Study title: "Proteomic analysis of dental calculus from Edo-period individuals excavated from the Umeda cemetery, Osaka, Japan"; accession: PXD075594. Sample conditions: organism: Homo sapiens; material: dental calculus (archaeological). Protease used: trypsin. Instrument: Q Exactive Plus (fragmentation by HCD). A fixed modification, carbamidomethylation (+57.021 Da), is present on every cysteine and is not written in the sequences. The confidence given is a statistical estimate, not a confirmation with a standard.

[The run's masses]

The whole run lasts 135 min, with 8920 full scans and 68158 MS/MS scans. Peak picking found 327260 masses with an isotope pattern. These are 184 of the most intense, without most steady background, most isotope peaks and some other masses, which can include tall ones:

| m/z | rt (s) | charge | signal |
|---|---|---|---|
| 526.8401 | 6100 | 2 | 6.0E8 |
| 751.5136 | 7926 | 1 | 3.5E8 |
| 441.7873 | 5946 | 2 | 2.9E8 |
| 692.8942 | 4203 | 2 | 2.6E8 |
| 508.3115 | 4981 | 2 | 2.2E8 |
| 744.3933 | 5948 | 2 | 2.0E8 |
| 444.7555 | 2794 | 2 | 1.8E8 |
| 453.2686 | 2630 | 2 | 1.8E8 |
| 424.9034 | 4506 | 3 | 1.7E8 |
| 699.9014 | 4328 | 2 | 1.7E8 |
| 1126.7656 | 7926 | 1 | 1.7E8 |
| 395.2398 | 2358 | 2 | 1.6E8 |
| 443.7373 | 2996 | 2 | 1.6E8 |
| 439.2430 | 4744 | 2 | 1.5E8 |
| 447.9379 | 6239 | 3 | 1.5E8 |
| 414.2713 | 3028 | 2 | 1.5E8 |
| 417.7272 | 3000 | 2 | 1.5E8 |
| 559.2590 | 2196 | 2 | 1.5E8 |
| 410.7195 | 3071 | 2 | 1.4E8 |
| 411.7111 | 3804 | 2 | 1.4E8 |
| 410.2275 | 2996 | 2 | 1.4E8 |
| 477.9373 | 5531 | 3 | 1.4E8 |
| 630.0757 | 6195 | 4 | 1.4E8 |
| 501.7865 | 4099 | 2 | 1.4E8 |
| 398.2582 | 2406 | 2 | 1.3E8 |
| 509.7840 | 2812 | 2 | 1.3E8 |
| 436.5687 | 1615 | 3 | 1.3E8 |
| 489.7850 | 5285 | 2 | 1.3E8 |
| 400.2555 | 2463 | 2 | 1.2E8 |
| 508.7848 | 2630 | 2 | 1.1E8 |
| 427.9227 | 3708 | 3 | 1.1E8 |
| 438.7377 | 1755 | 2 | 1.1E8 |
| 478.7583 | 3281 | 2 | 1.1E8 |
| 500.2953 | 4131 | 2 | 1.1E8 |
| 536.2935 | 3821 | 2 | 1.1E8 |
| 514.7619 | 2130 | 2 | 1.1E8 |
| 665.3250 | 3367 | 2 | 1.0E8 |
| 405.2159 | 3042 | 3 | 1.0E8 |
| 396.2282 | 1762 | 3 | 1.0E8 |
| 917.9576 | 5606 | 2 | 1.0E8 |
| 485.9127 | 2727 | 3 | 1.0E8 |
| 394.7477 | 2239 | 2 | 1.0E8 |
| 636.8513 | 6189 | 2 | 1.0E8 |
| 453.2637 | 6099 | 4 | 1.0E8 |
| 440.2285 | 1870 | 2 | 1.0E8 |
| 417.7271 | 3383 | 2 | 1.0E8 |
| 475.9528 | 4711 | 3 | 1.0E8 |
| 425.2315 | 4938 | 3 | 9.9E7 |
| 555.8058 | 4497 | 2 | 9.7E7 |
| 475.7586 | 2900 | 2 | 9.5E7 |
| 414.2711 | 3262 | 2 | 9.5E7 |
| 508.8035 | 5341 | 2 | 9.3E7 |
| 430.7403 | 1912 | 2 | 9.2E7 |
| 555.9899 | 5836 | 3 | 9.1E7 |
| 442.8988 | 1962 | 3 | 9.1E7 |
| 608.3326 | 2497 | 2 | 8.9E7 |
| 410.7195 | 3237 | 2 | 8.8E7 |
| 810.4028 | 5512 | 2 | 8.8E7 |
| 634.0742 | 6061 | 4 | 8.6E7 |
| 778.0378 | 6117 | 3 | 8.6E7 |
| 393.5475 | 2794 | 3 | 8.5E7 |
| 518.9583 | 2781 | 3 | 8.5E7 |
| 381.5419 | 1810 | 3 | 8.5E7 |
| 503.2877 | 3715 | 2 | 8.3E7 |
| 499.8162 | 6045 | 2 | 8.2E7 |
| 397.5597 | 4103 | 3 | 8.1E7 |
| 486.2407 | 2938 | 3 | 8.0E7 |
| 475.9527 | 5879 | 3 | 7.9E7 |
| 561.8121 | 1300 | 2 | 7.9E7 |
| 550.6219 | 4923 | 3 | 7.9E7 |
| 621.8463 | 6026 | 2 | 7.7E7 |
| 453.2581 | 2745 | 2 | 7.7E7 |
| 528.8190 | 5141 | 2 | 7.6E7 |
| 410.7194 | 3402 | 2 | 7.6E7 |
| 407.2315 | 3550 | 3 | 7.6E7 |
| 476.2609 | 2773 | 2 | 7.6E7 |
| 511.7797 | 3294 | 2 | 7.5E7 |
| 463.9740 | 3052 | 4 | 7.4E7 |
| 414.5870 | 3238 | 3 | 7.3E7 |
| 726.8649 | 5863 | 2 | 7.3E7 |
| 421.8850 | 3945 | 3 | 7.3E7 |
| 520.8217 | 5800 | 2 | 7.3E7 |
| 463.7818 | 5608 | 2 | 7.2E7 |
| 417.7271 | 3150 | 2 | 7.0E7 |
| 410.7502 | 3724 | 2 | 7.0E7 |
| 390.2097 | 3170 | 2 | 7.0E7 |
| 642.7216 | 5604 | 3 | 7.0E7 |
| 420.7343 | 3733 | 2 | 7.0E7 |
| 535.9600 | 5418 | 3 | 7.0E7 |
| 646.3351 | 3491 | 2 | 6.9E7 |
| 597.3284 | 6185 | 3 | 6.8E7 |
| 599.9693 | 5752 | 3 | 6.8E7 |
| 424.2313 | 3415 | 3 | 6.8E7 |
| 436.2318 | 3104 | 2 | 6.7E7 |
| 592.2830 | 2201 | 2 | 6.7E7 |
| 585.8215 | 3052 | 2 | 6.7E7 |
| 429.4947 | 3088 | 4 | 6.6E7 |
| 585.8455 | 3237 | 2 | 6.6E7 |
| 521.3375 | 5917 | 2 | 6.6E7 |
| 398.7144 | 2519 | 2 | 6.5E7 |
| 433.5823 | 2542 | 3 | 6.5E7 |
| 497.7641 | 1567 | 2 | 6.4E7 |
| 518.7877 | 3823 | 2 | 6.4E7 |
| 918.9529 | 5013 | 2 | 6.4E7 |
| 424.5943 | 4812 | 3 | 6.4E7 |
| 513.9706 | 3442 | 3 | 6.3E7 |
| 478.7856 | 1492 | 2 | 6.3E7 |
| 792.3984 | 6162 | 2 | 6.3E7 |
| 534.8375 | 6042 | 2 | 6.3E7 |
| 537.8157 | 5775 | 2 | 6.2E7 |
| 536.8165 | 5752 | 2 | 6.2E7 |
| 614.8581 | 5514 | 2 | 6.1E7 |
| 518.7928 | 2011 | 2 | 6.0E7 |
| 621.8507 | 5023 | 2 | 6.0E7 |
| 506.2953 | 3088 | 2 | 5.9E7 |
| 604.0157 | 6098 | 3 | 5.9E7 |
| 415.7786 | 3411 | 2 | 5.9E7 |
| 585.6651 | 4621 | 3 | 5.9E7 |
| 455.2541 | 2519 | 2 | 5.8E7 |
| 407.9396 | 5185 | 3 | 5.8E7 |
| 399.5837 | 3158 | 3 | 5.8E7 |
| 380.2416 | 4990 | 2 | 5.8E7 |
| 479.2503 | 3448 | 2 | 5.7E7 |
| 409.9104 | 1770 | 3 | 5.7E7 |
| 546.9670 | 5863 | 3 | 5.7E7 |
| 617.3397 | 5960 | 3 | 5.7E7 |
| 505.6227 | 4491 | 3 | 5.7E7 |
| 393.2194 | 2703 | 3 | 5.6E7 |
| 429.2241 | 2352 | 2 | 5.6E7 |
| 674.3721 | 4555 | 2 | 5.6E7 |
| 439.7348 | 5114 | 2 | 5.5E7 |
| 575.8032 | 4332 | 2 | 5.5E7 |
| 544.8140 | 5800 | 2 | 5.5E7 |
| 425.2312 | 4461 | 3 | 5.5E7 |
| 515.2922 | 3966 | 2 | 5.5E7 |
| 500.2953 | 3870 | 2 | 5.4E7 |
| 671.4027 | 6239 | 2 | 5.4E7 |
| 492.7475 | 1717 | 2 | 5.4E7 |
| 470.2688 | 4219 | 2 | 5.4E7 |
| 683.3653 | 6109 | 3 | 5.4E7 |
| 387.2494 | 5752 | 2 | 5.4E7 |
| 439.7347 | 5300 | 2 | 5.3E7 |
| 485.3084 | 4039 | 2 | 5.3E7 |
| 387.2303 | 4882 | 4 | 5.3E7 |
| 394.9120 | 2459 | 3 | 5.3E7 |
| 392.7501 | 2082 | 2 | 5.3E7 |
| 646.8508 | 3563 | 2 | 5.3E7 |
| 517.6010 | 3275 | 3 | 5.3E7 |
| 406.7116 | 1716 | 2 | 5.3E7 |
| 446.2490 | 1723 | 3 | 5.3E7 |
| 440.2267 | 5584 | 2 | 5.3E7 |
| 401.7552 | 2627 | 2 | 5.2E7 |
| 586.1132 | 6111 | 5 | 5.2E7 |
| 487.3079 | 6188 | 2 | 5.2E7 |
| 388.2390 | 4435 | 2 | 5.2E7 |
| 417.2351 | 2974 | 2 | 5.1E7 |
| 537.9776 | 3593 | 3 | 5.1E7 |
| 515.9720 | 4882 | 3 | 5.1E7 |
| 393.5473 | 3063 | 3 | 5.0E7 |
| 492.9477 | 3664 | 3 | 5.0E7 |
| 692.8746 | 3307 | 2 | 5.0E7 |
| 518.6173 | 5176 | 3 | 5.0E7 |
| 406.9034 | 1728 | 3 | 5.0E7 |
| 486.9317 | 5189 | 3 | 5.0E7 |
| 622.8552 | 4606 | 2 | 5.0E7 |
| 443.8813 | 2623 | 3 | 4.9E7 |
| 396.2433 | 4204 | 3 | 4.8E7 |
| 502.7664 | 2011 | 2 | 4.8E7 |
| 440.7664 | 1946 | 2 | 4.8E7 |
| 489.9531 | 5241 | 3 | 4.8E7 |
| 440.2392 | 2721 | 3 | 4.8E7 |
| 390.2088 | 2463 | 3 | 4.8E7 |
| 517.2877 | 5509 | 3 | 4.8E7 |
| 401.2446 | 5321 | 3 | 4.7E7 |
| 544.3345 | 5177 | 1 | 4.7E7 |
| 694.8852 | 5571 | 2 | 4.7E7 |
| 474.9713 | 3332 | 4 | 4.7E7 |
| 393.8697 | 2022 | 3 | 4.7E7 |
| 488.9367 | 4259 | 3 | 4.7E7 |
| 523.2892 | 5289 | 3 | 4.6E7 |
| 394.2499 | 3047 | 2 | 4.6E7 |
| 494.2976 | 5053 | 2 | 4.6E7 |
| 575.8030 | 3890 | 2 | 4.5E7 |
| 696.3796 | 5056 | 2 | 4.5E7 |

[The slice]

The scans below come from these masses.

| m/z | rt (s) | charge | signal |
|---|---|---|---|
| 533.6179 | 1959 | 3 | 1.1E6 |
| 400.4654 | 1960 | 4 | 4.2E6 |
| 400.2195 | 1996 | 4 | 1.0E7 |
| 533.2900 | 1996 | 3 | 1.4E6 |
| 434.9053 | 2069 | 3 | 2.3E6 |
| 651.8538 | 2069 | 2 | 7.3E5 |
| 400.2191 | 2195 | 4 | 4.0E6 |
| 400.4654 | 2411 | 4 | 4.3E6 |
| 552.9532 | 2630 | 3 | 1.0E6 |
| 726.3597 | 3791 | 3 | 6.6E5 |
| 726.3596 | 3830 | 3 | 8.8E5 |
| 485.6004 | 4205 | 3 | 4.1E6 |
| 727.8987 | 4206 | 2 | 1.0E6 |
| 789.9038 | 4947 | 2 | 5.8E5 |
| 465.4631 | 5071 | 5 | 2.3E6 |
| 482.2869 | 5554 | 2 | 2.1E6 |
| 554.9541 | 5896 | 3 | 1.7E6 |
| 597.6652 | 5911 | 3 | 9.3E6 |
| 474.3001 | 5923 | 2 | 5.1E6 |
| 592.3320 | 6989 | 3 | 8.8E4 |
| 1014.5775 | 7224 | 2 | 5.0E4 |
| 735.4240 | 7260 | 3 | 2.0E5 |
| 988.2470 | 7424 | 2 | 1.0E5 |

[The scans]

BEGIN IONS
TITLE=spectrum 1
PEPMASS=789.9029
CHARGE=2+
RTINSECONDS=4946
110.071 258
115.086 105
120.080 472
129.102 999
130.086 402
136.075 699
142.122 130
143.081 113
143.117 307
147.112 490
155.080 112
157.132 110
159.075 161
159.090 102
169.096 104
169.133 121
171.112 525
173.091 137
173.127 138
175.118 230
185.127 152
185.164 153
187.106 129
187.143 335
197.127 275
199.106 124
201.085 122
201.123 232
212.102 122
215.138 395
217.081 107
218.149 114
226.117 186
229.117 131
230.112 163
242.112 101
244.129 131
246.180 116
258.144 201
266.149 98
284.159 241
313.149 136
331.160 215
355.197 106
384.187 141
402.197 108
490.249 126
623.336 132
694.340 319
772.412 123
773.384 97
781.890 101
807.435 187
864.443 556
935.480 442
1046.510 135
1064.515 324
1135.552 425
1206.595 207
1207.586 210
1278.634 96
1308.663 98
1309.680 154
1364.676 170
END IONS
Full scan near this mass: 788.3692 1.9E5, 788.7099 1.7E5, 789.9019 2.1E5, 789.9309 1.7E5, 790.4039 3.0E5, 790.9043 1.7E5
Ion assignments: {"y1": 147.112, "y2": 246.180, "y4": 490.249, "y6": 694.340, "y8": 864.443, "y9": 935.480, "y10": 1064.515, "y11": 1135.552, "y12": 1206.595, "b2": 215.138, "y1-H2O": 129.102, "y1-NH3": 130.086, "y10-H2O": 1046.510, "b2-H2O": 197.127, "b3-H2O": 284.159, "b4-H2O": 355.197, "a2": 187.143, "internal AA-CO": 115.086, "internal AA": 143.081, "internal GL-CO": 143.117, "internal SA": 159.075, "internal GL": 171.112, "internal AE-CO": 173.091, "internal AE": 201.085, "internal EV-CO": 201.123, "internal SAA-H2O": 212.102, "internal EV": 229.117, "internal SAA": 230.112, "internal TSAA": 331.160, "imm. F": 120.080}
Likeliest peptide: ITSAAAEAGLGFDEVK
How sure: 99%

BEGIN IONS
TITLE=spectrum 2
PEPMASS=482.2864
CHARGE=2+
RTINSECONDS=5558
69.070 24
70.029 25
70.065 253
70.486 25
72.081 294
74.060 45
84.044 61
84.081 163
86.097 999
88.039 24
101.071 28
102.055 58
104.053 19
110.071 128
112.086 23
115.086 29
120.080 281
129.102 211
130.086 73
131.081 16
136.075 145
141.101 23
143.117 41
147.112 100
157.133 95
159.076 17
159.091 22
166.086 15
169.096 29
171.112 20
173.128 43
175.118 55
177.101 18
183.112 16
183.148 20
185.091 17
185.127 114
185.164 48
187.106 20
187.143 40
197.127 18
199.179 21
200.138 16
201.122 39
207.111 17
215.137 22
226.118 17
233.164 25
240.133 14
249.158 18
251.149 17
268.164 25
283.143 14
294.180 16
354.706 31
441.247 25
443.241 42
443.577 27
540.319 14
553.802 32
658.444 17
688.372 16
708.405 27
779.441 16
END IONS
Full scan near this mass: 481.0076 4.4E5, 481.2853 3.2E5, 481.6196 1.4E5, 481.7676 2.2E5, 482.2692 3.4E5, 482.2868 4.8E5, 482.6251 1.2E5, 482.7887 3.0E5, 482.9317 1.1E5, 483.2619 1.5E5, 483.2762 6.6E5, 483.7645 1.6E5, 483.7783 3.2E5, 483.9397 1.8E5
Ion assignments: {"y1": 147.112, "y2": 294.180, "y3": 441.247, "y4": 540.319, "y6": 708.405, "y6(2+)": 354.706, "y7": 779.441, "b2": 185.127, "y1-H2O": 129.102, "y1-NH3": 130.086, "a2": 157.133, "internal AP-CO": 141.101, "internal AV-CO": 143.117, "internal AP": 169.096, "internal AV": 171.112, "internal AAP": 240.133, "internal PAV": 268.164, "imm. P": 70.065, "imm. V": 72.081, "imm. K-NH3": 84.081, "imm. L/I": 86.097, "imm. F": 120.080}
Likeliest peptide: IAAPAVFFK
How sure: 99%

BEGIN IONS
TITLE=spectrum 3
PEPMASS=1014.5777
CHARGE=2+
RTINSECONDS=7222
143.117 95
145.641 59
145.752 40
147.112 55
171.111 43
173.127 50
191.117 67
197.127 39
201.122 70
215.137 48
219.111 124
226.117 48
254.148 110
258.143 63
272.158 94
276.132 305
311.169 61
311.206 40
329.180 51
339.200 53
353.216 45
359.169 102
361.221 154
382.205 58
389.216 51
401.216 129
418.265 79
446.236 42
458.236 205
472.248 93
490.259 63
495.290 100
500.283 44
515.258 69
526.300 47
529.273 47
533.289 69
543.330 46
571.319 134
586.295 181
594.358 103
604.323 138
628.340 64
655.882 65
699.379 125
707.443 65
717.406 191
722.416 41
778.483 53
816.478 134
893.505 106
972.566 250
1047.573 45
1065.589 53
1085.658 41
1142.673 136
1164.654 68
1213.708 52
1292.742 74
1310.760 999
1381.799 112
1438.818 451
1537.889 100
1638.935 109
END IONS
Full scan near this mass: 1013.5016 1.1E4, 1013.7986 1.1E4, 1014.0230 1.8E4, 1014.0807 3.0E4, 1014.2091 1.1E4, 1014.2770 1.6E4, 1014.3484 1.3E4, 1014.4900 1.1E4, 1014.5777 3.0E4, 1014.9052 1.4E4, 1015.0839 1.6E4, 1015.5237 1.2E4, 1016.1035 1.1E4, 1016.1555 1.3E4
Ion assignments: {"y1": 147.112, "y4": 418.265, "y5": 533.289, "y6": 604.323, "y7": 717.406, "y8": 816.478, "y10": 972.566, "y11": 1085.658, "y11(2+)": 543.330, "y12": 1142.673, "y13": 1213.708, "y14(2+)": 655.882, "y15": 1381.799, "y16": 1438.818, "y17": 1537.889, "y18": 1638.935, "b2": 219.111, "b3": 276.132, "b4": 389.216, "b5": 490.259, "b5-H2O": 472.248, "b6-H2O": 571.319, "b7-H2O": 628.340, "b8-H2O": 699.379, "b15-H2O": 1292.742, "a2": 191.117, "a4": 361.221, "internal GI-CO": 143.117, "internal GI": 171.111, "internal TV-CO": 173.127, "internal IT-H2O": 197.127, "internal TV": 201.122, "internal IT": 215.137, "internal GAP": 226.117, "internal GIT-H2O": 254.148, "internal TVG": 258.143, "internal GIT": 272.158, "internal TVGA": 329.180, "internal PAGI": 339.200, "internal PAGIGV": 495.290}
Likeliest peptide: AFGITVGAPAGIGVVLADTAVK as its M+1 isotope
How sure: 99%

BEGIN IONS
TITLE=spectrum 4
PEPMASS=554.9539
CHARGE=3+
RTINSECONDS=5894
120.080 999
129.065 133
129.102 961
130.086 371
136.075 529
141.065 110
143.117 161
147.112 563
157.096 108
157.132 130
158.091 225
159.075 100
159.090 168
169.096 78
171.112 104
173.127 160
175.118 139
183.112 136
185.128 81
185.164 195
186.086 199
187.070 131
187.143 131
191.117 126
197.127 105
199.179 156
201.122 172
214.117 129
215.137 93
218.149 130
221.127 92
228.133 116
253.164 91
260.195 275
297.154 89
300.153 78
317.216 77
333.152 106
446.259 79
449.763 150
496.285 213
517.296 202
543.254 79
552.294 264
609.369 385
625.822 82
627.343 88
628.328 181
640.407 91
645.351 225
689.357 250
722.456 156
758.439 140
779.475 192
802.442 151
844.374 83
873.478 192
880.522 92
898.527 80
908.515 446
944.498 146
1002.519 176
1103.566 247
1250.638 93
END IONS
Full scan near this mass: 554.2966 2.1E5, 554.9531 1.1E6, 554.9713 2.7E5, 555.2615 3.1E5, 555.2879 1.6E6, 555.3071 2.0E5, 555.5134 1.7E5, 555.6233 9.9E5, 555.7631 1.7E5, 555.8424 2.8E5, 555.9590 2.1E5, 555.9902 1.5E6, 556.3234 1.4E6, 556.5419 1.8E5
Ion assignments: {"y1": 147.112, "y2": 260.195, "y4": 552.294, "y5": 689.357, "y6": 802.442, "y7": 873.478, "y8": 1002.519, "y9": 1103.566, "y10": 1250.638, "y10(2+)": 625.822, "b2": 129.065, "b3": 228.133, "y1-H2O": 129.102, "y1-NH3": 130.086, "b6-NH3": 543.254, "b9-NH3": 844.374, "internal NAF": 333.152, "imm. F": 120.080, "imm. Y": 136.075}
Likeliest peptide: AGVNAFTEALHYELK
How sure: 99%

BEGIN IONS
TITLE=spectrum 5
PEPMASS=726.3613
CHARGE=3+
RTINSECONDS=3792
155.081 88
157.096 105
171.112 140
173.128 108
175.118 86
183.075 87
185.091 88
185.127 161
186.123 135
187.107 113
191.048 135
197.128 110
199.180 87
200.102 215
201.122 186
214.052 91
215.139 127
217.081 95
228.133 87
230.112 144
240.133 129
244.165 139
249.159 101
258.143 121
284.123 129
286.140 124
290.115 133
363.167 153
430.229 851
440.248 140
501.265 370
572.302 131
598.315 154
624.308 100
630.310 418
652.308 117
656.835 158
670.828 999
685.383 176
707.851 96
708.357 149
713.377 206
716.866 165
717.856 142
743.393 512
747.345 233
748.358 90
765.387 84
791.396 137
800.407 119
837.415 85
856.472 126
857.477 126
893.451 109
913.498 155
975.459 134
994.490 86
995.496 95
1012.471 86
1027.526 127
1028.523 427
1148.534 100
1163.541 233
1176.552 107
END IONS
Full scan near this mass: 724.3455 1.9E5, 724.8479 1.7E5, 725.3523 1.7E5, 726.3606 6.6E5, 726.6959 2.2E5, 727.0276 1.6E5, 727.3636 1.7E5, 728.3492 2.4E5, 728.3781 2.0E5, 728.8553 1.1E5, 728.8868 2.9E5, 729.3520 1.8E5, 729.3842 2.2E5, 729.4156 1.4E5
Ion assignments: {"y4": 430.229, "y5": 501.265, "y6": 630.310, "y7": 743.393, "y8": 856.472, "y9": 913.498, "y10": 1028.523, "b2": 157.096, "b6": 572.302, "b7": 685.383, "b8": 800.407, "y2-H2O": 258.143, "b15-H2O(2+)": 765.387, "internal PGE": 284.123, "internal N(deam)GI": 286.140, "y8 isotope": 857.477}
Likeliest peptide: VGKGTEIDTTM(ox)N(deam)GIIEAPGEK
How sure: 90%

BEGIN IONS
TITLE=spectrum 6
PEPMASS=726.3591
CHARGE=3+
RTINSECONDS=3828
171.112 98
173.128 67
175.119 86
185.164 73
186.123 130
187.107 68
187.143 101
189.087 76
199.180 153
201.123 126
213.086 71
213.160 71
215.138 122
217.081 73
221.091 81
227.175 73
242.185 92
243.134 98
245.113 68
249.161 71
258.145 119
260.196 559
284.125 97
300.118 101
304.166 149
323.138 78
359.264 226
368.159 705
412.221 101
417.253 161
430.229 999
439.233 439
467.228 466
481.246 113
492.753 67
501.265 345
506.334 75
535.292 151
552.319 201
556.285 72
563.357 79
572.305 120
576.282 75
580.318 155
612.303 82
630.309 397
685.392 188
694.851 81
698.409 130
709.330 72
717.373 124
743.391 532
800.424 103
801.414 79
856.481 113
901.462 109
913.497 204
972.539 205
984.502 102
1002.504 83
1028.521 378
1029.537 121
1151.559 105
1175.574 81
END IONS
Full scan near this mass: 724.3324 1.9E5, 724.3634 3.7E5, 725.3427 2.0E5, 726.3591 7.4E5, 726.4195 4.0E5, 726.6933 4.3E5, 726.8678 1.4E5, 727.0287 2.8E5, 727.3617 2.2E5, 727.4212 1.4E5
The same precursor as scan 5. Shared peaks include scan 5's b8, y4, y5, y6, y7, y8, y9 and y10.
Ion assignments: {"y4": 430.229, "y5": 501.265, "y6": 630.309, "y7": 743.391, "y8": 856.481, "y9": 913.497, "y10": 1028.521, "y11": 1175.574, "b6": 572.305, "b7": 685.392, "b8": 800.424, "b9": 901.462, "b10": 1002.504, "y2-H2O": 258.145, "y4-H2O": 412.221, "y6-H2O": 612.303, "b10-H2O": 984.502, "b10-H2O(2+)": 492.753, "b14-NH3(2+)": 709.330, "internal PGE": 284.125}
Likeliest peptide: VGKGTEIDTTM(ox)N(deam)GIIEAPGEK
How sure: 99%

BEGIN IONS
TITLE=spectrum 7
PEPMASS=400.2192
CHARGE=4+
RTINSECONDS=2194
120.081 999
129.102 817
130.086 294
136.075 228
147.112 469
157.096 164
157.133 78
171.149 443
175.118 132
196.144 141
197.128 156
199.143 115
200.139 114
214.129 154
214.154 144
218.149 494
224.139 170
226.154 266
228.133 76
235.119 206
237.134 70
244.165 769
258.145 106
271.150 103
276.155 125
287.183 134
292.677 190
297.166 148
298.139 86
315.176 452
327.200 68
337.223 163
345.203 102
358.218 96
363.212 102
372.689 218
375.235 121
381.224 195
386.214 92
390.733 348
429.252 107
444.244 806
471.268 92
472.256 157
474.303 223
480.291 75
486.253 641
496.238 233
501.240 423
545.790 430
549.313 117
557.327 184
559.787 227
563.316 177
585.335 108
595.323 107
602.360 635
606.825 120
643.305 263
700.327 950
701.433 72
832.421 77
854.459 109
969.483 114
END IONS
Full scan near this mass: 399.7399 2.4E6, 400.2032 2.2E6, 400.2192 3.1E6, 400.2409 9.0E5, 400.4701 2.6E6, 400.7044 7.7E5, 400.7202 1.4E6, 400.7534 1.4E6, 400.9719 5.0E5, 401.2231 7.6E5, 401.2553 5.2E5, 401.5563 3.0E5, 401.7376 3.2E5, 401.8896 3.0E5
Ion assignments: {"y1": 147.112, "y2": 244.165, "y3": 381.224, "y4": 480.291, "y9(2+)": 549.313, "y10(2+)": 606.825, "b2": 214.129, "b3": 315.176, "b4": 386.214, "b5": 501.240, "b7(2+)": 372.689, "b9(2+)": 486.253, "b10(2+)": 559.787, "y1-H2O": 129.102, "y1-NH3": 130.086, "y2-H2O": 226.154, "y3-H2O": 363.212, "b3-H2O": 297.166, "a3": 287.183, "a4": 358.218, "internal SRIN": 471.268, "imm. F": 120.081}
Likeliest peptide: RGTADSRINFVHPK
How sure: 99%

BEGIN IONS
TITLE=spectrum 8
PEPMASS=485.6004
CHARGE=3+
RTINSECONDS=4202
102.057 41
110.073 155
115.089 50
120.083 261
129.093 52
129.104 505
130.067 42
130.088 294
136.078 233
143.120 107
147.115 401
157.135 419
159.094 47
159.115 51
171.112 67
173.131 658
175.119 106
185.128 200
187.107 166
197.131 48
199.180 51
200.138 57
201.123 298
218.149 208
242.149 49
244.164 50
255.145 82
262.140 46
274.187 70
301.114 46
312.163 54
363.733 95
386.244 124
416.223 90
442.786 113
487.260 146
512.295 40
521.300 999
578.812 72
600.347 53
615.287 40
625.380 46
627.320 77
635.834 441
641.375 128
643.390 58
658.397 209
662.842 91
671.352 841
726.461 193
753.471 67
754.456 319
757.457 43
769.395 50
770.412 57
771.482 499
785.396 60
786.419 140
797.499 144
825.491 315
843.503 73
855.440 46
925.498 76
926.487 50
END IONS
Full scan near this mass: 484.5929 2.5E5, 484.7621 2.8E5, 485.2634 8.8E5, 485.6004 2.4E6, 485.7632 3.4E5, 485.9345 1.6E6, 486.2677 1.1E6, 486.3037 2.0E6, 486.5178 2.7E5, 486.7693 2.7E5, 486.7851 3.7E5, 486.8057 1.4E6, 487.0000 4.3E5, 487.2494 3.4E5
Ion assignments: {"y1": 175.119, "y4": 416.223, "y5": 487.260, "y6": 600.347, "y7": 786.419, "y9(2+)": 521.300, "y10(2+)": 578.812, "y11(2+)": 635.834, "y12(2+)": 671.352, "b2": 185.128, "b7": 855.440, "y2-NH3": 255.145, "y3-NH3": 312.163, "y7-NH3": 769.395, "y8-NH3": 925.498, "y9-H2O(2+)": 512.295, "y11-NH3(2+)": 627.320, "y12-NH3(2+)": 662.842, "a2": 157.135, "internal AND": 301.114, "imm. W": 159.094}
Likeliest peptide: LANDVRWLASGPR
How sure: 80%
Not ruled out: IANDVRWLASGPR (15%)

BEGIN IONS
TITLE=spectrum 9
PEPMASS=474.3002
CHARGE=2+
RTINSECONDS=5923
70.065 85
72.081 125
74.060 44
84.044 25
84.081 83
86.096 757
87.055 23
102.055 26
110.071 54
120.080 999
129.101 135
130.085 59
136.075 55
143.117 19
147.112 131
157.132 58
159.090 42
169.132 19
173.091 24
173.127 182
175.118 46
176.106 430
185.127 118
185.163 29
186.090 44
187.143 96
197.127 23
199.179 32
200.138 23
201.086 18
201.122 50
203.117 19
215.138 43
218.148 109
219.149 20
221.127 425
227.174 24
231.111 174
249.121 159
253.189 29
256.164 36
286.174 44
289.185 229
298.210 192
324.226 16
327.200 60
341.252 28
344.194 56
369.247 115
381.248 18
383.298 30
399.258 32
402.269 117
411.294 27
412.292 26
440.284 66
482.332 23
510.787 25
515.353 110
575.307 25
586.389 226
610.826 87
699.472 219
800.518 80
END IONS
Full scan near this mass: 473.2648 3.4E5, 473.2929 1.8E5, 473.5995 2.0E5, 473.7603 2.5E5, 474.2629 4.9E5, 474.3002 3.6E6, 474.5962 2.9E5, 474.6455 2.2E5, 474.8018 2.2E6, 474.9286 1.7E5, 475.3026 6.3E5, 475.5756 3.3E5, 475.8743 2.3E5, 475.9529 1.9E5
Ion assignments: {"y1": 147.112, "y2": 218.148, "y3": 289.185, "y4": 402.269, "y5": 515.353, "y6": 586.389, "y7": 699.472, "y8": 800.518, "b2": 249.121, "y1-H2O": 129.101, "y1-NH3": 130.085, "y2-H2O": 200.138, "y2-NH3": 201.122, "b2-H2O": 231.111, "b3-H2O": 344.194, "a2": 221.127, "internal LA-CO": 157.132, "internal LA": 185.127, "internal TL-CO": 187.143, "internal TL-H2O": 197.127, "internal LI-CO": 199.179, "internal TL": 215.138, "internal LI": 227.174, "internal IAA": 256.164, "internal TLA": 286.174, "internal LAL": 298.210, "internal ALIA": 369.247, "internal TLAL": 399.258, "internal LALI": 411.294, "imm. T": 74.060, "imm. K-NH3": 84.081, "imm. L/I": 86.096, "imm. F": 120.080, "y2 isotope": 219.149}
Likeliest peptide: FTLALIAAK
How sure: 99%

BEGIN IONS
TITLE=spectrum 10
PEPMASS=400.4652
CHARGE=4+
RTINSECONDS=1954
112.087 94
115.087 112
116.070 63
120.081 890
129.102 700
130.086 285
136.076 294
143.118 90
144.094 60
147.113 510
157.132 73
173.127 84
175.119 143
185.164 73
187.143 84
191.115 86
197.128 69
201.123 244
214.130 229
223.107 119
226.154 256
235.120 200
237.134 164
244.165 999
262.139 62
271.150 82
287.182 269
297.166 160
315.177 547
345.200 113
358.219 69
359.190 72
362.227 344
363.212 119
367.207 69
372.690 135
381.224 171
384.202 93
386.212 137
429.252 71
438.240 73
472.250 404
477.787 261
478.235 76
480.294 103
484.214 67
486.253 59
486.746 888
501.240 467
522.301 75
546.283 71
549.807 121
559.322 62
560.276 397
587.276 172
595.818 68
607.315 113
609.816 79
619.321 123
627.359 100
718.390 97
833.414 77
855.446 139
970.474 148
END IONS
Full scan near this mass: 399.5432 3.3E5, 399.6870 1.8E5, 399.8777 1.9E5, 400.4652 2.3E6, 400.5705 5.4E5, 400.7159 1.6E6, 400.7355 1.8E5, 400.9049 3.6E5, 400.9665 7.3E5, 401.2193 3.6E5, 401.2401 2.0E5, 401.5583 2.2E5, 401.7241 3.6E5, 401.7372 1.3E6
Compared with scan 7, the neutral mass is about 0.98 Da heavier. Shared peaks include scan 7's b3, b4, b5, b7(2+), y1, y2, y3 and y4. Moved by the same mass, divided by the ion's charge: scan 7's b9(2+) to 486.746, b10(2+) to 560.276, y9(2+) to 549.807, y10(2+) to 607.315.
Ion assignments: {"y1": 147.113, "y2": 244.165, "y3": 381.224, "y3(2+)": 191.115, "y4": 480.294, "y5": 627.359, "y9(2+)": 549.807, "y10(2+)": 607.315, "b2": 214.130, "b3": 315.177, "b4": 386.212, "b5": 501.240, "b7(2+)": 372.690, "b9(2+)": 486.746, "b10(2+)": 560.276, "b11(2+)": 609.816, "y1-H2O": 129.102, "y1-NH3": 130.086, "y2-H2O": 226.154, "y3-H2O": 363.212, "b3-H2O": 297.166, "b5-NH3": 484.214, "b9-NH3(2+)": 478.235, "a3": 287.182, "a4": 358.219, "internal HP": 235.120, "internal VH": 237.134, "internal FVH": 384.202, "internal DSRI": 472.250, "imm. R-NH3": 112.087, "imm. F": 120.081}
Likeliest peptide: RGTADSRIN(deam)FVHPK
How sure: 95%

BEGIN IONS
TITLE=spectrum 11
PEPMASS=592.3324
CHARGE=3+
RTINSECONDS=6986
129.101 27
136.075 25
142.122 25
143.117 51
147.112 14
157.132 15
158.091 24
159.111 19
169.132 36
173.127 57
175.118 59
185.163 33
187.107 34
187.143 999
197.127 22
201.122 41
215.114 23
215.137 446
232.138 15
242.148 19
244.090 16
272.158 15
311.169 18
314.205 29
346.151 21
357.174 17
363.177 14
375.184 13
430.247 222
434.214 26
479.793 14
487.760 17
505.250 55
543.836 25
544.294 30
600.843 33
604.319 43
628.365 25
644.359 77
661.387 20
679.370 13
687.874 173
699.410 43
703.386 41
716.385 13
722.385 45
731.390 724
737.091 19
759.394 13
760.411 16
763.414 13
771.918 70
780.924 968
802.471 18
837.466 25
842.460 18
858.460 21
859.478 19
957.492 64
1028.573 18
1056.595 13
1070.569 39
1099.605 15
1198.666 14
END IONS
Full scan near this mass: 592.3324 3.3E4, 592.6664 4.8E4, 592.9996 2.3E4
Ion assignments: {"y1": 175.118, "y2": 232.138, "y3": 363.177, "y4": 434.214, "y5": 505.250, "y6": 604.319, "y7": 703.386, "y8": 859.478, "y8(2+)": 430.247, "y9(2+)": 487.760, "y11(2+)": 600.843, "y12(2+)": 644.359, "y13(2+)": 687.874, "y14(2+)": 731.390, "y15(2+)": 780.924, "y16(2+)": 837.466, "b2": 215.137, "b3": 314.205, "y1-NH3": 158.091, "y2-NH3": 215.114, "y3-NH3": 346.151, "y8-NH3": 842.460, "y9-NH3": 957.492, "y10-NH3": 1070.569, "y14-H2O(2+)": 722.385, "y15-H2O(2+)": 771.918, "b2-H2O": 197.127, "b15-H2O(2+)": 763.414, "a2": 187.143, "internal VS-CO": 159.111, "internal SL-CO": 173.127, "internal VS": 187.107, "internal SL": 201.122, "internal VAA": 242.148, "internal SSSL": 375.184}
Likeliest peptide: TLVSSSLIDRVVAAMGR
How sure: 99%

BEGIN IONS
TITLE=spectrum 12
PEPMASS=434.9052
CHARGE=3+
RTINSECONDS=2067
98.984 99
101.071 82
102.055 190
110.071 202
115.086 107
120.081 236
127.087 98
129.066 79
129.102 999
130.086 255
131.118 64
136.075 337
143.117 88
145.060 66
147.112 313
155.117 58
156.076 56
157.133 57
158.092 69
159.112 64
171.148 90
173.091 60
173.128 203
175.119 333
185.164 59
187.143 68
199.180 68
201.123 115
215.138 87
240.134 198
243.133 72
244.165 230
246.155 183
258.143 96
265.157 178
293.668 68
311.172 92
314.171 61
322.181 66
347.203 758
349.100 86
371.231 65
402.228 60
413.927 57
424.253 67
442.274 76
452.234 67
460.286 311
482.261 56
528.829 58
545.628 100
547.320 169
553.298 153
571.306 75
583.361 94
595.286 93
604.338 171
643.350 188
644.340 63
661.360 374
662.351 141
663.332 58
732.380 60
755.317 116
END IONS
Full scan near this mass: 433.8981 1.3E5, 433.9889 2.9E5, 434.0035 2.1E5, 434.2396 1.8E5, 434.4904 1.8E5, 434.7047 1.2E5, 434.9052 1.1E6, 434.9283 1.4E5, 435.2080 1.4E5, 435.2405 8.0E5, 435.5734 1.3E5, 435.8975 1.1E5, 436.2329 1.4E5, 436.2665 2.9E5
Ion assignments: {"y1": 175.119, "y2": 246.155, "y3": 347.203, "y4": 460.286, "y5": 547.320, "y6": 604.338, "y7": 661.360, "b2": 258.143, "b3": 371.231, "b5": 571.306, "y1-NH3": 158.092, "y4-H2O": 442.274, "y5-H2O(2+)": 265.157, "y6-H2O(2+)": 293.668, "y7-H2O": 643.350, "y7-NH3": 644.340, "y7-H2O(2+)": 322.181, "b2-H2O": 240.134, "b4-H2O": 482.261, "b5-H2O": 553.298, "a1": 102.055, "internal AG-CO": 101.071, "internal AG": 129.066, "internal GS": 145.060, "internal TA": 173.091, "internal SL-CO": 173.128, "internal LT-CO": 187.143, "internal SL": 201.123, "internal LT": 215.138, "internal IE": 243.133, "internal IEA": 314.171}
Likeliest peptide: EKIEAAGGSLTAR
How sure: 99%

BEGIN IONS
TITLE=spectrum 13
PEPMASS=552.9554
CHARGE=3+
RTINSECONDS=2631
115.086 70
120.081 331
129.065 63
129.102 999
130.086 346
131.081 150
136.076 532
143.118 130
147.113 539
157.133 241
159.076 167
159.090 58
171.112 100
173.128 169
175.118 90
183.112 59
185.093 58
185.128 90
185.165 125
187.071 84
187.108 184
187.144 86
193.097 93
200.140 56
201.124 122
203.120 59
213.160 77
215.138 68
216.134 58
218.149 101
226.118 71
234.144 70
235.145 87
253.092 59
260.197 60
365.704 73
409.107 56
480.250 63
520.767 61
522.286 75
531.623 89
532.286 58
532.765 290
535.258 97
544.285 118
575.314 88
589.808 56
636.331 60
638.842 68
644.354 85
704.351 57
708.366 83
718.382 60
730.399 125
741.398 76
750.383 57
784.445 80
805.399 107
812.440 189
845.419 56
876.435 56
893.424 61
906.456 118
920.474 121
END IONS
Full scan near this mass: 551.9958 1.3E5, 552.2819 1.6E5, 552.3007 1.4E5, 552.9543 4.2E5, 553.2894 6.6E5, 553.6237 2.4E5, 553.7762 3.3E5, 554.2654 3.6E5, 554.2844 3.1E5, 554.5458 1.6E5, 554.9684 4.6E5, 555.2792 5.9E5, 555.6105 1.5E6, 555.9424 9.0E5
Ion assignments: {"y1": 147.113, "y2": 234.144, "y4": 480.250, "y6": 708.366, "y7": 845.419, "y11(2+)": 636.331, "b2": 159.076, "b7": 741.398, "b8": 812.440, "b10(2+)": 532.765, "b12(2+)": 638.842, "y1-H2O": 129.102, "y1-NH3": 130.086, "y2-H2O": 216.134, "a2": 131.081, "a8": 784.445, "precursor-CH4SO(3+)": 531.623}
Likeliest peptide: SANIRQAAHDIVM(ox)SK
How sure: 99%

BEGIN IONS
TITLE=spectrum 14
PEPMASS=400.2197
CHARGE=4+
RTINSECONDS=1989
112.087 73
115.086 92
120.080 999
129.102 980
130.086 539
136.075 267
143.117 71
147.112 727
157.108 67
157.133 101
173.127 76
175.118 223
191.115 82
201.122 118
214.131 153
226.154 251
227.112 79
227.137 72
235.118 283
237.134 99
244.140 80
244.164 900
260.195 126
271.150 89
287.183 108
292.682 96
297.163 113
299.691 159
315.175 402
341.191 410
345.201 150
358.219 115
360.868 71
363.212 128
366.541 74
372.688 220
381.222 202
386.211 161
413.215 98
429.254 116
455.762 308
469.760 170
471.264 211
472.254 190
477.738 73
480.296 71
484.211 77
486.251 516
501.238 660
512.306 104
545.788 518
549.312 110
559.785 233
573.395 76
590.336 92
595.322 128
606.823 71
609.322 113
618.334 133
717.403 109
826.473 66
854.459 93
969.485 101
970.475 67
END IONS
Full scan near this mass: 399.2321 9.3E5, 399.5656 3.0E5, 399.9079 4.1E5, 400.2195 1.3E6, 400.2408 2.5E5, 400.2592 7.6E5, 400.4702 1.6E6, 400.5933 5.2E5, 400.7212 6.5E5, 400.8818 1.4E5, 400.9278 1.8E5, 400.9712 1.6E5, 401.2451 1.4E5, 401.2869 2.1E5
The same precursor as scan 7, but 3 min earlier. The peaks in common include that scan's b9(2+), b10(2+), y1, y2, y3, y4, y9(2+) and y10(2+).
Ion assignments: {"y1": 147.112, "y2": 244.164, "y3": 381.222, "y3(2+)": 191.115, "y4": 480.296, "y9(2+)": 549.312, "y9(3+)": 366.541, "y10(2+)": 606.823, "b2": 214.131, "b3": 315.175, "b4": 386.211, "b5": 501.238, "b7(2+)": 372.688, "b9(2+)": 486.251, "b10(2+)": 559.785, "b11(2+)": 609.322, "y1-H2O": 129.102, "y1-NH3": 130.086, "y2-H2O": 226.154, "y2-NH3": 227.137, "y3-H2O": 363.212, "b3-H2O": 297.163, "b5-NH3": 484.211, "b9-NH3(2+)": 477.738, "a3": 287.183, "a4": 358.219, "internal HP": 235.118, "internal VH": 237.134, "internal SR": 244.140, "internal SRIN": 471.264, "imm. R-NH3": 112.087, "imm. F": 120.080}
Likeliest peptide: RGTADSRINFVHPK
How sure: 99%

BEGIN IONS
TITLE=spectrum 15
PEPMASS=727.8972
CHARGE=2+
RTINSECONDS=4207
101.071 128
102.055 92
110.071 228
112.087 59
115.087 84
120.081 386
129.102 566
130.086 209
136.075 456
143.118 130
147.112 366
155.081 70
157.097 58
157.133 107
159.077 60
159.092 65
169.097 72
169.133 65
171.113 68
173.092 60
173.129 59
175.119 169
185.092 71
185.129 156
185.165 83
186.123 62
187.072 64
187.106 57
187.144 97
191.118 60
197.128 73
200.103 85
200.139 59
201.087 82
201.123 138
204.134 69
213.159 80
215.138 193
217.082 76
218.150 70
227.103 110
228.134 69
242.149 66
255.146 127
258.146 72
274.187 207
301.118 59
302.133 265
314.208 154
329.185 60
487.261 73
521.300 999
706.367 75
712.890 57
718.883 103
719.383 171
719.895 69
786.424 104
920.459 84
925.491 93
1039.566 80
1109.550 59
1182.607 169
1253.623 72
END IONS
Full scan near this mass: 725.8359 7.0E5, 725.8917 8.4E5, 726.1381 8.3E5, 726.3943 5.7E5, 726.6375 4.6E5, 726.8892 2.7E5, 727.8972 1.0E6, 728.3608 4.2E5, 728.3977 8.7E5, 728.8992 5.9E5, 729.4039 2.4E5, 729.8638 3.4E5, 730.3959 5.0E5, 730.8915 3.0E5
Ion assignments: {"y1": 175.119, "y5": 487.261, "y7": 786.424, "y9(2+)": 521.300, "b2": 185.129, "b9": 1039.566, "y2-NH3": 255.146, "y8-NH3": 925.491, "a2": 157.133, "precursor-NH3(2+)": 719.383, "imm. R-NH3": 112.087, "imm. W": 159.092}
Likeliest peptide: LANDVRWLASGPR
How sure: 80%
Not ruled out: IANDVRWLASGPR (15%)

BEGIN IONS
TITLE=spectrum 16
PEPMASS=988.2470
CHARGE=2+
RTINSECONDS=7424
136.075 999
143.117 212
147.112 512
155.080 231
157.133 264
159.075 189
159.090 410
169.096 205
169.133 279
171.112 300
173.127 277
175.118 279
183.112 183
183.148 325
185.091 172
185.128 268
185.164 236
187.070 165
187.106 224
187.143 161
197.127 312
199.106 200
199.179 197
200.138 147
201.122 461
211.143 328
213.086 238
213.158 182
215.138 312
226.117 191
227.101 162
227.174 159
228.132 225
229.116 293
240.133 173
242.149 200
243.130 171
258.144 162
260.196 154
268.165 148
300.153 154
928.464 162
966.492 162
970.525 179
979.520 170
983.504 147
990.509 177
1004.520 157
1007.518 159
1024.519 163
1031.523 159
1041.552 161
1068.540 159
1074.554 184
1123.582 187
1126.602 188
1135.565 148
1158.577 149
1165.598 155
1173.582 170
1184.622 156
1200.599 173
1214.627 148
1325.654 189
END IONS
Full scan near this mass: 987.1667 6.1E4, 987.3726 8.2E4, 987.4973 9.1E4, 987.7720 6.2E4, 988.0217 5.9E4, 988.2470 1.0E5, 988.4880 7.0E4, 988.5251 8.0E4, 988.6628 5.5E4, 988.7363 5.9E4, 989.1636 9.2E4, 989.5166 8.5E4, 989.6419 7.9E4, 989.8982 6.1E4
Ion assignments: none
Likeliest peptide: not identified

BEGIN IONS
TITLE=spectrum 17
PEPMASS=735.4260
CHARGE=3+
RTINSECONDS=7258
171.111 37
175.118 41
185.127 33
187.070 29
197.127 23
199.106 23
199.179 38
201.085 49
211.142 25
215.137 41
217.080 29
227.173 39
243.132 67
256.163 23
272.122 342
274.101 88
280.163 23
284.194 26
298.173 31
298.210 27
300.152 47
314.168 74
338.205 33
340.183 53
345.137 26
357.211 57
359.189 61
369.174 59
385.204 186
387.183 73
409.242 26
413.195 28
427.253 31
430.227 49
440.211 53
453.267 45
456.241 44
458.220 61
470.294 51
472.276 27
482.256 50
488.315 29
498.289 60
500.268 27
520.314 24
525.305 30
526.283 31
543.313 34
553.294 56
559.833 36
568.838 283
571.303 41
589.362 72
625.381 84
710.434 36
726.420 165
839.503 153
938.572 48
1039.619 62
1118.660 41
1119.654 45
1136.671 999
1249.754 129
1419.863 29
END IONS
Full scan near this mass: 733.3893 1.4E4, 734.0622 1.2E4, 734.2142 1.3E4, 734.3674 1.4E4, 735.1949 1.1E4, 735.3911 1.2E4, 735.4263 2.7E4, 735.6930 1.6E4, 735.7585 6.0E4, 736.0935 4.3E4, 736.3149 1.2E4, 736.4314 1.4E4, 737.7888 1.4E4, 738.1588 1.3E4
Ion assignments: {"y1": 175.118, "y4": 488.315, "y5": 589.362, "y6": 726.420, "y7": 839.503, "y8": 938.572, "y9": 1039.619, "y9(2+)": 520.314, "y10": 1136.671, "y10(2+)": 568.838, "y11": 1249.754, "y11(2+)": 625.381, "y13": 1419.863, "y13(2+)": 710.434, "b3": 272.122, "b4": 385.204, "b5": 498.289, "y10-H2O": 1118.660, "y10-NH3": 1119.654, "y10-H2O(2+)": 559.833, "a4": 357.211, "a5": 470.294, "internal GL": 171.111, "internal LA": 185.127, "internal EG": 187.070, "internal PT": 199.106, "internal LL-CO": 199.179, "internal AE": 201.085, "internal LP": 211.142, "internal EL-CO": 215.137, "internal SE": 217.080, "internal LL": 227.173, "internal EL": 243.132, "internal SEG": 274.101, "internal PTV-H2O": 280.163, "internal GLL": 284.194, "internal PTV": 298.173, "internal LLA": 298.210, "internal EGL": 300.152, "internal AEL": 314.168, "internal ASEG": 345.137, "internal SEGL": 387.183, "internal AELL": 427.253}
Likeliest peptide: AAELLASEGLLPTVLHTSLLR
How sure: 99%

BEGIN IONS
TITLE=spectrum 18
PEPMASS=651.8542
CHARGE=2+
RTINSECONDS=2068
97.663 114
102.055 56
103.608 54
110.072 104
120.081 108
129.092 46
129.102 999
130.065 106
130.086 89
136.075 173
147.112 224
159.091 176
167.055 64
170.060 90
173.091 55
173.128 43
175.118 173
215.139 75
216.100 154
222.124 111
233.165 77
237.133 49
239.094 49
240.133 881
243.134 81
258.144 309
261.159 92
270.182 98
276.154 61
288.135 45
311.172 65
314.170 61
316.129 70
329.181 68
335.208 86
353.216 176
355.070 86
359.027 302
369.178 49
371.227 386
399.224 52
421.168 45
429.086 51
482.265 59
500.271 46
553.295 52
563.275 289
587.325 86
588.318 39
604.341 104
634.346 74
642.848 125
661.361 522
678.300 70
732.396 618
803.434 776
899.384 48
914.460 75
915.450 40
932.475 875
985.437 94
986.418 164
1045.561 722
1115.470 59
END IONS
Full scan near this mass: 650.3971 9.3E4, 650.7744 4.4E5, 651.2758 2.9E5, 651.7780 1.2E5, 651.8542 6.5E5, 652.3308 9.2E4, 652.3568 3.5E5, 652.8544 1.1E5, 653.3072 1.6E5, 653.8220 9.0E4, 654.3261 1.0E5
Same neutral mass as scan 12, in a different charge state and at about the same time. The peaks in common include scan 12's b2, b3, y1, y6 and y7.
Ion assignments: {"y1": 175.118, "y6": 604.341, "y7": 661.361, "y8": 732.396, "y9": 803.434, "y10": 932.475, "y11": 1045.561, "y12(2+)": 587.325, "b2": 258.144, "b3": 371.227, "b4": 500.271, "y10-H2O": 914.460, "y10-NH3": 915.450, "b2-H2O": 240.133, "b3-H2O": 353.216, "b5-H2O": 553.295, "a1": 102.055, "precursor-H2O(2+)": 642.848, "internal TA": 173.091, "internal LT": 215.139, "internal IE": 243.134, "internal IEA": 314.170}
Likeliest peptide: EKIEAAGGSLTAR
How sure: 99%

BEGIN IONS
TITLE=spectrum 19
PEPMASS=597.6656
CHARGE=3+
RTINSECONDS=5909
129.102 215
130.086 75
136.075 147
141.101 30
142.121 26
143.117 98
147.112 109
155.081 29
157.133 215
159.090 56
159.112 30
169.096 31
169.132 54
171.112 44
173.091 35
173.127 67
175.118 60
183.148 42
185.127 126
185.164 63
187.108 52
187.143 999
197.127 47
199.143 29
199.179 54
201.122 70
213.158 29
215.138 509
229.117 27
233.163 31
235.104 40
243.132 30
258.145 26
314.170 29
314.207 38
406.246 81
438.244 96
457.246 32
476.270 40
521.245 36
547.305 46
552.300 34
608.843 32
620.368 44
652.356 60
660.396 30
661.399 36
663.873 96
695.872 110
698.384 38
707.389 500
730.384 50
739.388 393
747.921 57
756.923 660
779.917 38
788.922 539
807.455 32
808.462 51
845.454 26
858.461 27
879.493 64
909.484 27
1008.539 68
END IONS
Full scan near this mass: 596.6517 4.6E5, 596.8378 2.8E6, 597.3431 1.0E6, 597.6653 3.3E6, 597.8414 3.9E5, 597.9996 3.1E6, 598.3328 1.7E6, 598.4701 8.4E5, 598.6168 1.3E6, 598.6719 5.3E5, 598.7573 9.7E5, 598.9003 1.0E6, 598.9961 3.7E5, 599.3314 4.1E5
Against scan 11, the neutral mass is about 16.00 Da heavier. Recurring here: scan 11's b2, b3 and y1. Moved by the same mass, divided by the ion's charge: that scan's y5 to 521.245, y8(2+) to 438.244, y11(2+) to 608.843, y12(2+) to 652.356, y13(2+) to 695.872.
Ion assignments: {"y1": 175.118, "y5": 521.245, "y8(2+)": 438.244, "y10(2+)": 552.300, "y11(2+)": 608.843, "y12(2+)": 652.356, "y13(2+)": 695.872, "y14(2+)": 739.388, "y15(2+)": 788.922, "b2": 215.138, "b3": 314.207, "y5-CH4SO": 457.246, "y8-NH3": 858.461, "y8-CH4SO(2+)": 406.246, "y13-CH4SO(2+)": 663.873, "y14-CH4SO(2+)": 707.389, "y14-H2O(2+)": 730.384, "y15-CH4SO(2+)": 756.923, "y15-H2O(2+)": 779.917, "b2-H2O": 197.127, "b14-NH3(2+)": 698.384, "a2": 187.143, "internal VA-CO": 143.117, "internal VS-CO": 159.112, "internal VS-H2O": 169.096, "internal VA": 171.112, "internal SL-CO": 173.127, "internal LV-CO": 185.164, "internal VS": 187.108, "internal VV": 199.143, "internal SL": 201.122, "internal LV": 213.158, "internal ID": 229.117}
Likeliest peptide: TLVSSSLIDRVVAAM(ox)GR
How sure: 99%

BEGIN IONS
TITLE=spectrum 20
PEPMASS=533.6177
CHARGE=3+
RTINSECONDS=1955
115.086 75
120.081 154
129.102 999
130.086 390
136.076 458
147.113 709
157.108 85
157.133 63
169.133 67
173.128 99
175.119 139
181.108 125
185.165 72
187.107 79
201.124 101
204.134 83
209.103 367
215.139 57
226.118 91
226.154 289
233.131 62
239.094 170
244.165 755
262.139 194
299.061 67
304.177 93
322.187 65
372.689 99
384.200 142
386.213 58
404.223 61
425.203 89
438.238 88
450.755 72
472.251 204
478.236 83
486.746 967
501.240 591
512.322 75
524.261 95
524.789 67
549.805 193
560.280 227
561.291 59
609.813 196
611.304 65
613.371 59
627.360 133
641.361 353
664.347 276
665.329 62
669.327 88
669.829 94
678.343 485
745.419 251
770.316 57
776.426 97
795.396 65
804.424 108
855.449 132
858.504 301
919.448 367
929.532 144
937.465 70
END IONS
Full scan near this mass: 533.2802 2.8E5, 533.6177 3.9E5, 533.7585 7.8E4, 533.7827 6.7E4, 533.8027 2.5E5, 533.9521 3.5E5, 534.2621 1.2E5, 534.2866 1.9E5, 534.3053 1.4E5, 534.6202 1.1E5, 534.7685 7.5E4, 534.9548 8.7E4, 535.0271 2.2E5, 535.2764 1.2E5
Same neutral mass as scan 10, in a different charge state and at about the same time. Shared peaks include that scan's b7(2+), b9(2+), b10(2+), b11(2+), y1, y2, y5 and y9(2+).
Ion assignments: {"y1": 147.113, "y2": 244.165, "y5": 627.360, "y9(2+)": 549.805, "b4": 386.213, "b5": 501.240, "b7(2+)": 372.689, "b9(2+)": 486.746, "b10(2+)": 560.280, "b11(2+)": 609.813, "b12(2+)": 678.343, "y1-H2O": 129.102, "y1-NH3": 130.086, "y2-H2O": 226.154, "b9-NH3(2+)": 478.236, "b12-NH3(2+)": 669.829, "internal FVH": 384.200, "internal DSRI": 472.251, "imm. F": 120.081}
Likeliest peptide: RGTADSRIN(deam)FVHPK
How sure: 98%

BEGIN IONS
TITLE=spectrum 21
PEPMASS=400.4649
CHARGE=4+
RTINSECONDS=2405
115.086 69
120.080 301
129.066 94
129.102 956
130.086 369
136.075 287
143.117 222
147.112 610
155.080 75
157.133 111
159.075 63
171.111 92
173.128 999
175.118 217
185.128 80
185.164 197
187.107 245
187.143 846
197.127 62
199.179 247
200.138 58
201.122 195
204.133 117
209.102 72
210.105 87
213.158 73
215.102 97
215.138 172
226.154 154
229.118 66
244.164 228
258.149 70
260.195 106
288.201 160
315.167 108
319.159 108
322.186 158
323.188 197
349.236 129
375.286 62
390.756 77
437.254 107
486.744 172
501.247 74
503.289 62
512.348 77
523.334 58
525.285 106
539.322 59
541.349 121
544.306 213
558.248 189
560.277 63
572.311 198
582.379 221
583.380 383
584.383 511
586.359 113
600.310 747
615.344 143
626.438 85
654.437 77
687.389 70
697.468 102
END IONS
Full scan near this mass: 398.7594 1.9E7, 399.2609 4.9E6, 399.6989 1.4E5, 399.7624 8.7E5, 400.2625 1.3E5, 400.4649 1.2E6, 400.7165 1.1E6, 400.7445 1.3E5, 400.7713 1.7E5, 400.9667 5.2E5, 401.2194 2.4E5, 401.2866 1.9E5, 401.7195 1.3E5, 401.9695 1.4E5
Same neutral mass as scan 20, at another charge, but 8 min later. The peaks in common include scan 20's b9(2+), b10(2+), y1 and y2.
Ion assignments: {"y1": 147.112, "y2": 244.164, "b9(2+)": 486.744, "b10(2+)": 560.277, "y1-H2O": 129.102, "y1-NH3": 130.086, "y2-H2O": 226.154, "imm. F": 120.080}
Likeliest peptide: RGTADSRIN(deam)FVHPK
How sure: 70%

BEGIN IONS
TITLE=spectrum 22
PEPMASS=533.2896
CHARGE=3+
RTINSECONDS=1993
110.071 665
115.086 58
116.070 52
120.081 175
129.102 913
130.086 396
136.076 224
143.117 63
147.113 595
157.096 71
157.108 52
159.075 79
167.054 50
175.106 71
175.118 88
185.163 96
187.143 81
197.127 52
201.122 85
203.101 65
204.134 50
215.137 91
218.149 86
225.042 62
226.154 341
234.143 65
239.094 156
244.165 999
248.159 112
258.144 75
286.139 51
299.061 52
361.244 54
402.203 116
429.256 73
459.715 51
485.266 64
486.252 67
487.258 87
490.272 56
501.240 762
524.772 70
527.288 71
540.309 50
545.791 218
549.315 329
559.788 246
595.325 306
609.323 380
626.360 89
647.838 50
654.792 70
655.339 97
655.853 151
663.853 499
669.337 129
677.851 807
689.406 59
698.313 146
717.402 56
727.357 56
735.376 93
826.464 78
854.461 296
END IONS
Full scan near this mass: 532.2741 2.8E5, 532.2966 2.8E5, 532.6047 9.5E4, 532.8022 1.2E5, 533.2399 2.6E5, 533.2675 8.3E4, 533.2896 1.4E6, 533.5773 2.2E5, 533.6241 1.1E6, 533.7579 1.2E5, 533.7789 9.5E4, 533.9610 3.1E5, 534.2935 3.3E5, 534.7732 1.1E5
The same neutral mass as scan 7, at another charge, but 3 min earlier. Recurring here: scan 7's b5, b9(2+), b10(2+), y1, y2 and y9(2+).
Ion assignments: {"y1": 147.113, "y2": 244.165, "y9(2+)": 549.315, "b5": 501.240, "b9(2+)": 486.252, "b10(2+)": 559.788, "b11(2+)": 609.323, "b12(2+)": 677.851, "y1-H2O": 129.102, "y1-NH3": 130.086, "y2-H2O": 226.154, "y9-H2O(2+)": 540.309, "b12-NH3(2+)": 669.337, "precursor-H2O(3+)": 527.288, "internal GT": 159.075, "imm. H": 110.071, "imm. F": 120.081}
Likeliest peptide: RGTADSRINFVHPK
How sure: 90%

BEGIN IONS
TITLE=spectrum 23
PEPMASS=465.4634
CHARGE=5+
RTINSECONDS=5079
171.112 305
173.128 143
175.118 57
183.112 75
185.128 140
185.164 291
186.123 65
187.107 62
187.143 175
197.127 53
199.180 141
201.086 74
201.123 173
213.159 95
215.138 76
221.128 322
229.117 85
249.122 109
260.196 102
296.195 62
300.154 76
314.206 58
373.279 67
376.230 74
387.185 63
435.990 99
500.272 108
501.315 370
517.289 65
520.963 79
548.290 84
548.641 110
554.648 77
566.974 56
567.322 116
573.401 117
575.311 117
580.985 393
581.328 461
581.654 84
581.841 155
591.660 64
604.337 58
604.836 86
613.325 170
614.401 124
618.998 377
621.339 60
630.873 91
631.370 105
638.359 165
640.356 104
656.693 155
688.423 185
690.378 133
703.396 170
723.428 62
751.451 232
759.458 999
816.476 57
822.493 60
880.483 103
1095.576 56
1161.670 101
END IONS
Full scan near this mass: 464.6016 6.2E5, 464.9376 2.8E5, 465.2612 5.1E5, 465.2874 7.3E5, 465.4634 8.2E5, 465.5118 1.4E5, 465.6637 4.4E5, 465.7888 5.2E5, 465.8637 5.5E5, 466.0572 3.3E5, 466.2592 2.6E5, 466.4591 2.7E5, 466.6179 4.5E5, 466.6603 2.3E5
Ion assignments: {"y4": 501.315, "y5": 614.401, "y6": 751.451, "y6(2+)": 376.230, "y7": 822.493, "y10": 1161.670, "y11(2+)": 630.873, "y13(2+)": 723.428, "y14(3+)": 520.963, "y15(3+)": 554.648, "y17(3+)": 621.339, "b2": 213.159, "b3": 314.206, "b3-H2O": 296.195, "a2": 185.164, "precursor(4+)": 581.328, "y11(2+) isotope": 631.370}
Likeliest peptide: IVTFAETDGKVPELAHIPRTK as its M+1 isotope
How sure: 99%

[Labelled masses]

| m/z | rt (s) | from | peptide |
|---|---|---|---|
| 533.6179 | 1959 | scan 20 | RGTADSRIN(deam)FVHPK |
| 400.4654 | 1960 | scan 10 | RGTADSRIN(deam)FVHPK |
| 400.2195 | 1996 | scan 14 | RGTADSRINFVHPK |
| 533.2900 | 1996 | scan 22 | RGTADSRINFVHPK |
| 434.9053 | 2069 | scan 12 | EKIEAAGGSLTAR |
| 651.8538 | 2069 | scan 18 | EKIEAAGGSLTAR |
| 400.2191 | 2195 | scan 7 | RGTADSRINFVHPK |
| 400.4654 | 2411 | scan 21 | RGTADSRIN(deam)FVHPK (uncertain) |
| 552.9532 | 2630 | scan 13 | SANIRQAAHDIVM(ox)SK |
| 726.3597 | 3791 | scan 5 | VGKGTEIDTTM(ox)N(deam)GIIEAPGEK |
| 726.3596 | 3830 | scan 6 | VGKGTEIDTTM(ox)N(deam)GIIEAPGEK |
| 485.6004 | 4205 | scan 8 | LANDVRWLASGPR (I or L uncertain) |
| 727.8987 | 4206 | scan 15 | LANDVRWLASGPR (I or L uncertain) |
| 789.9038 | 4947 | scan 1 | ITSAAAEAGLGFDEVK |
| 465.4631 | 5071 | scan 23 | IVTFAETDGKVPELAHIPRTK as its M+1 isotope |
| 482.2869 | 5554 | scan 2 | IAAPAVFFK |
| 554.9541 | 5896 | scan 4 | AGVNAFTEALHYELK |
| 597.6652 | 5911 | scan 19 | TLVSSSLIDRVVAAM(ox)GR |
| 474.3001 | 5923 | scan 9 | FTLALIAAK |
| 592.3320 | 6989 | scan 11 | TLVSSSLIDRVVAAMGR |
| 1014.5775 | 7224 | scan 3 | AFGITVGAPAGIGVVLADTAVK as its M+1 isotope |
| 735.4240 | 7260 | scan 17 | AAELLASEGLLPTVLHTSLLR |
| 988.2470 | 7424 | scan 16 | no label |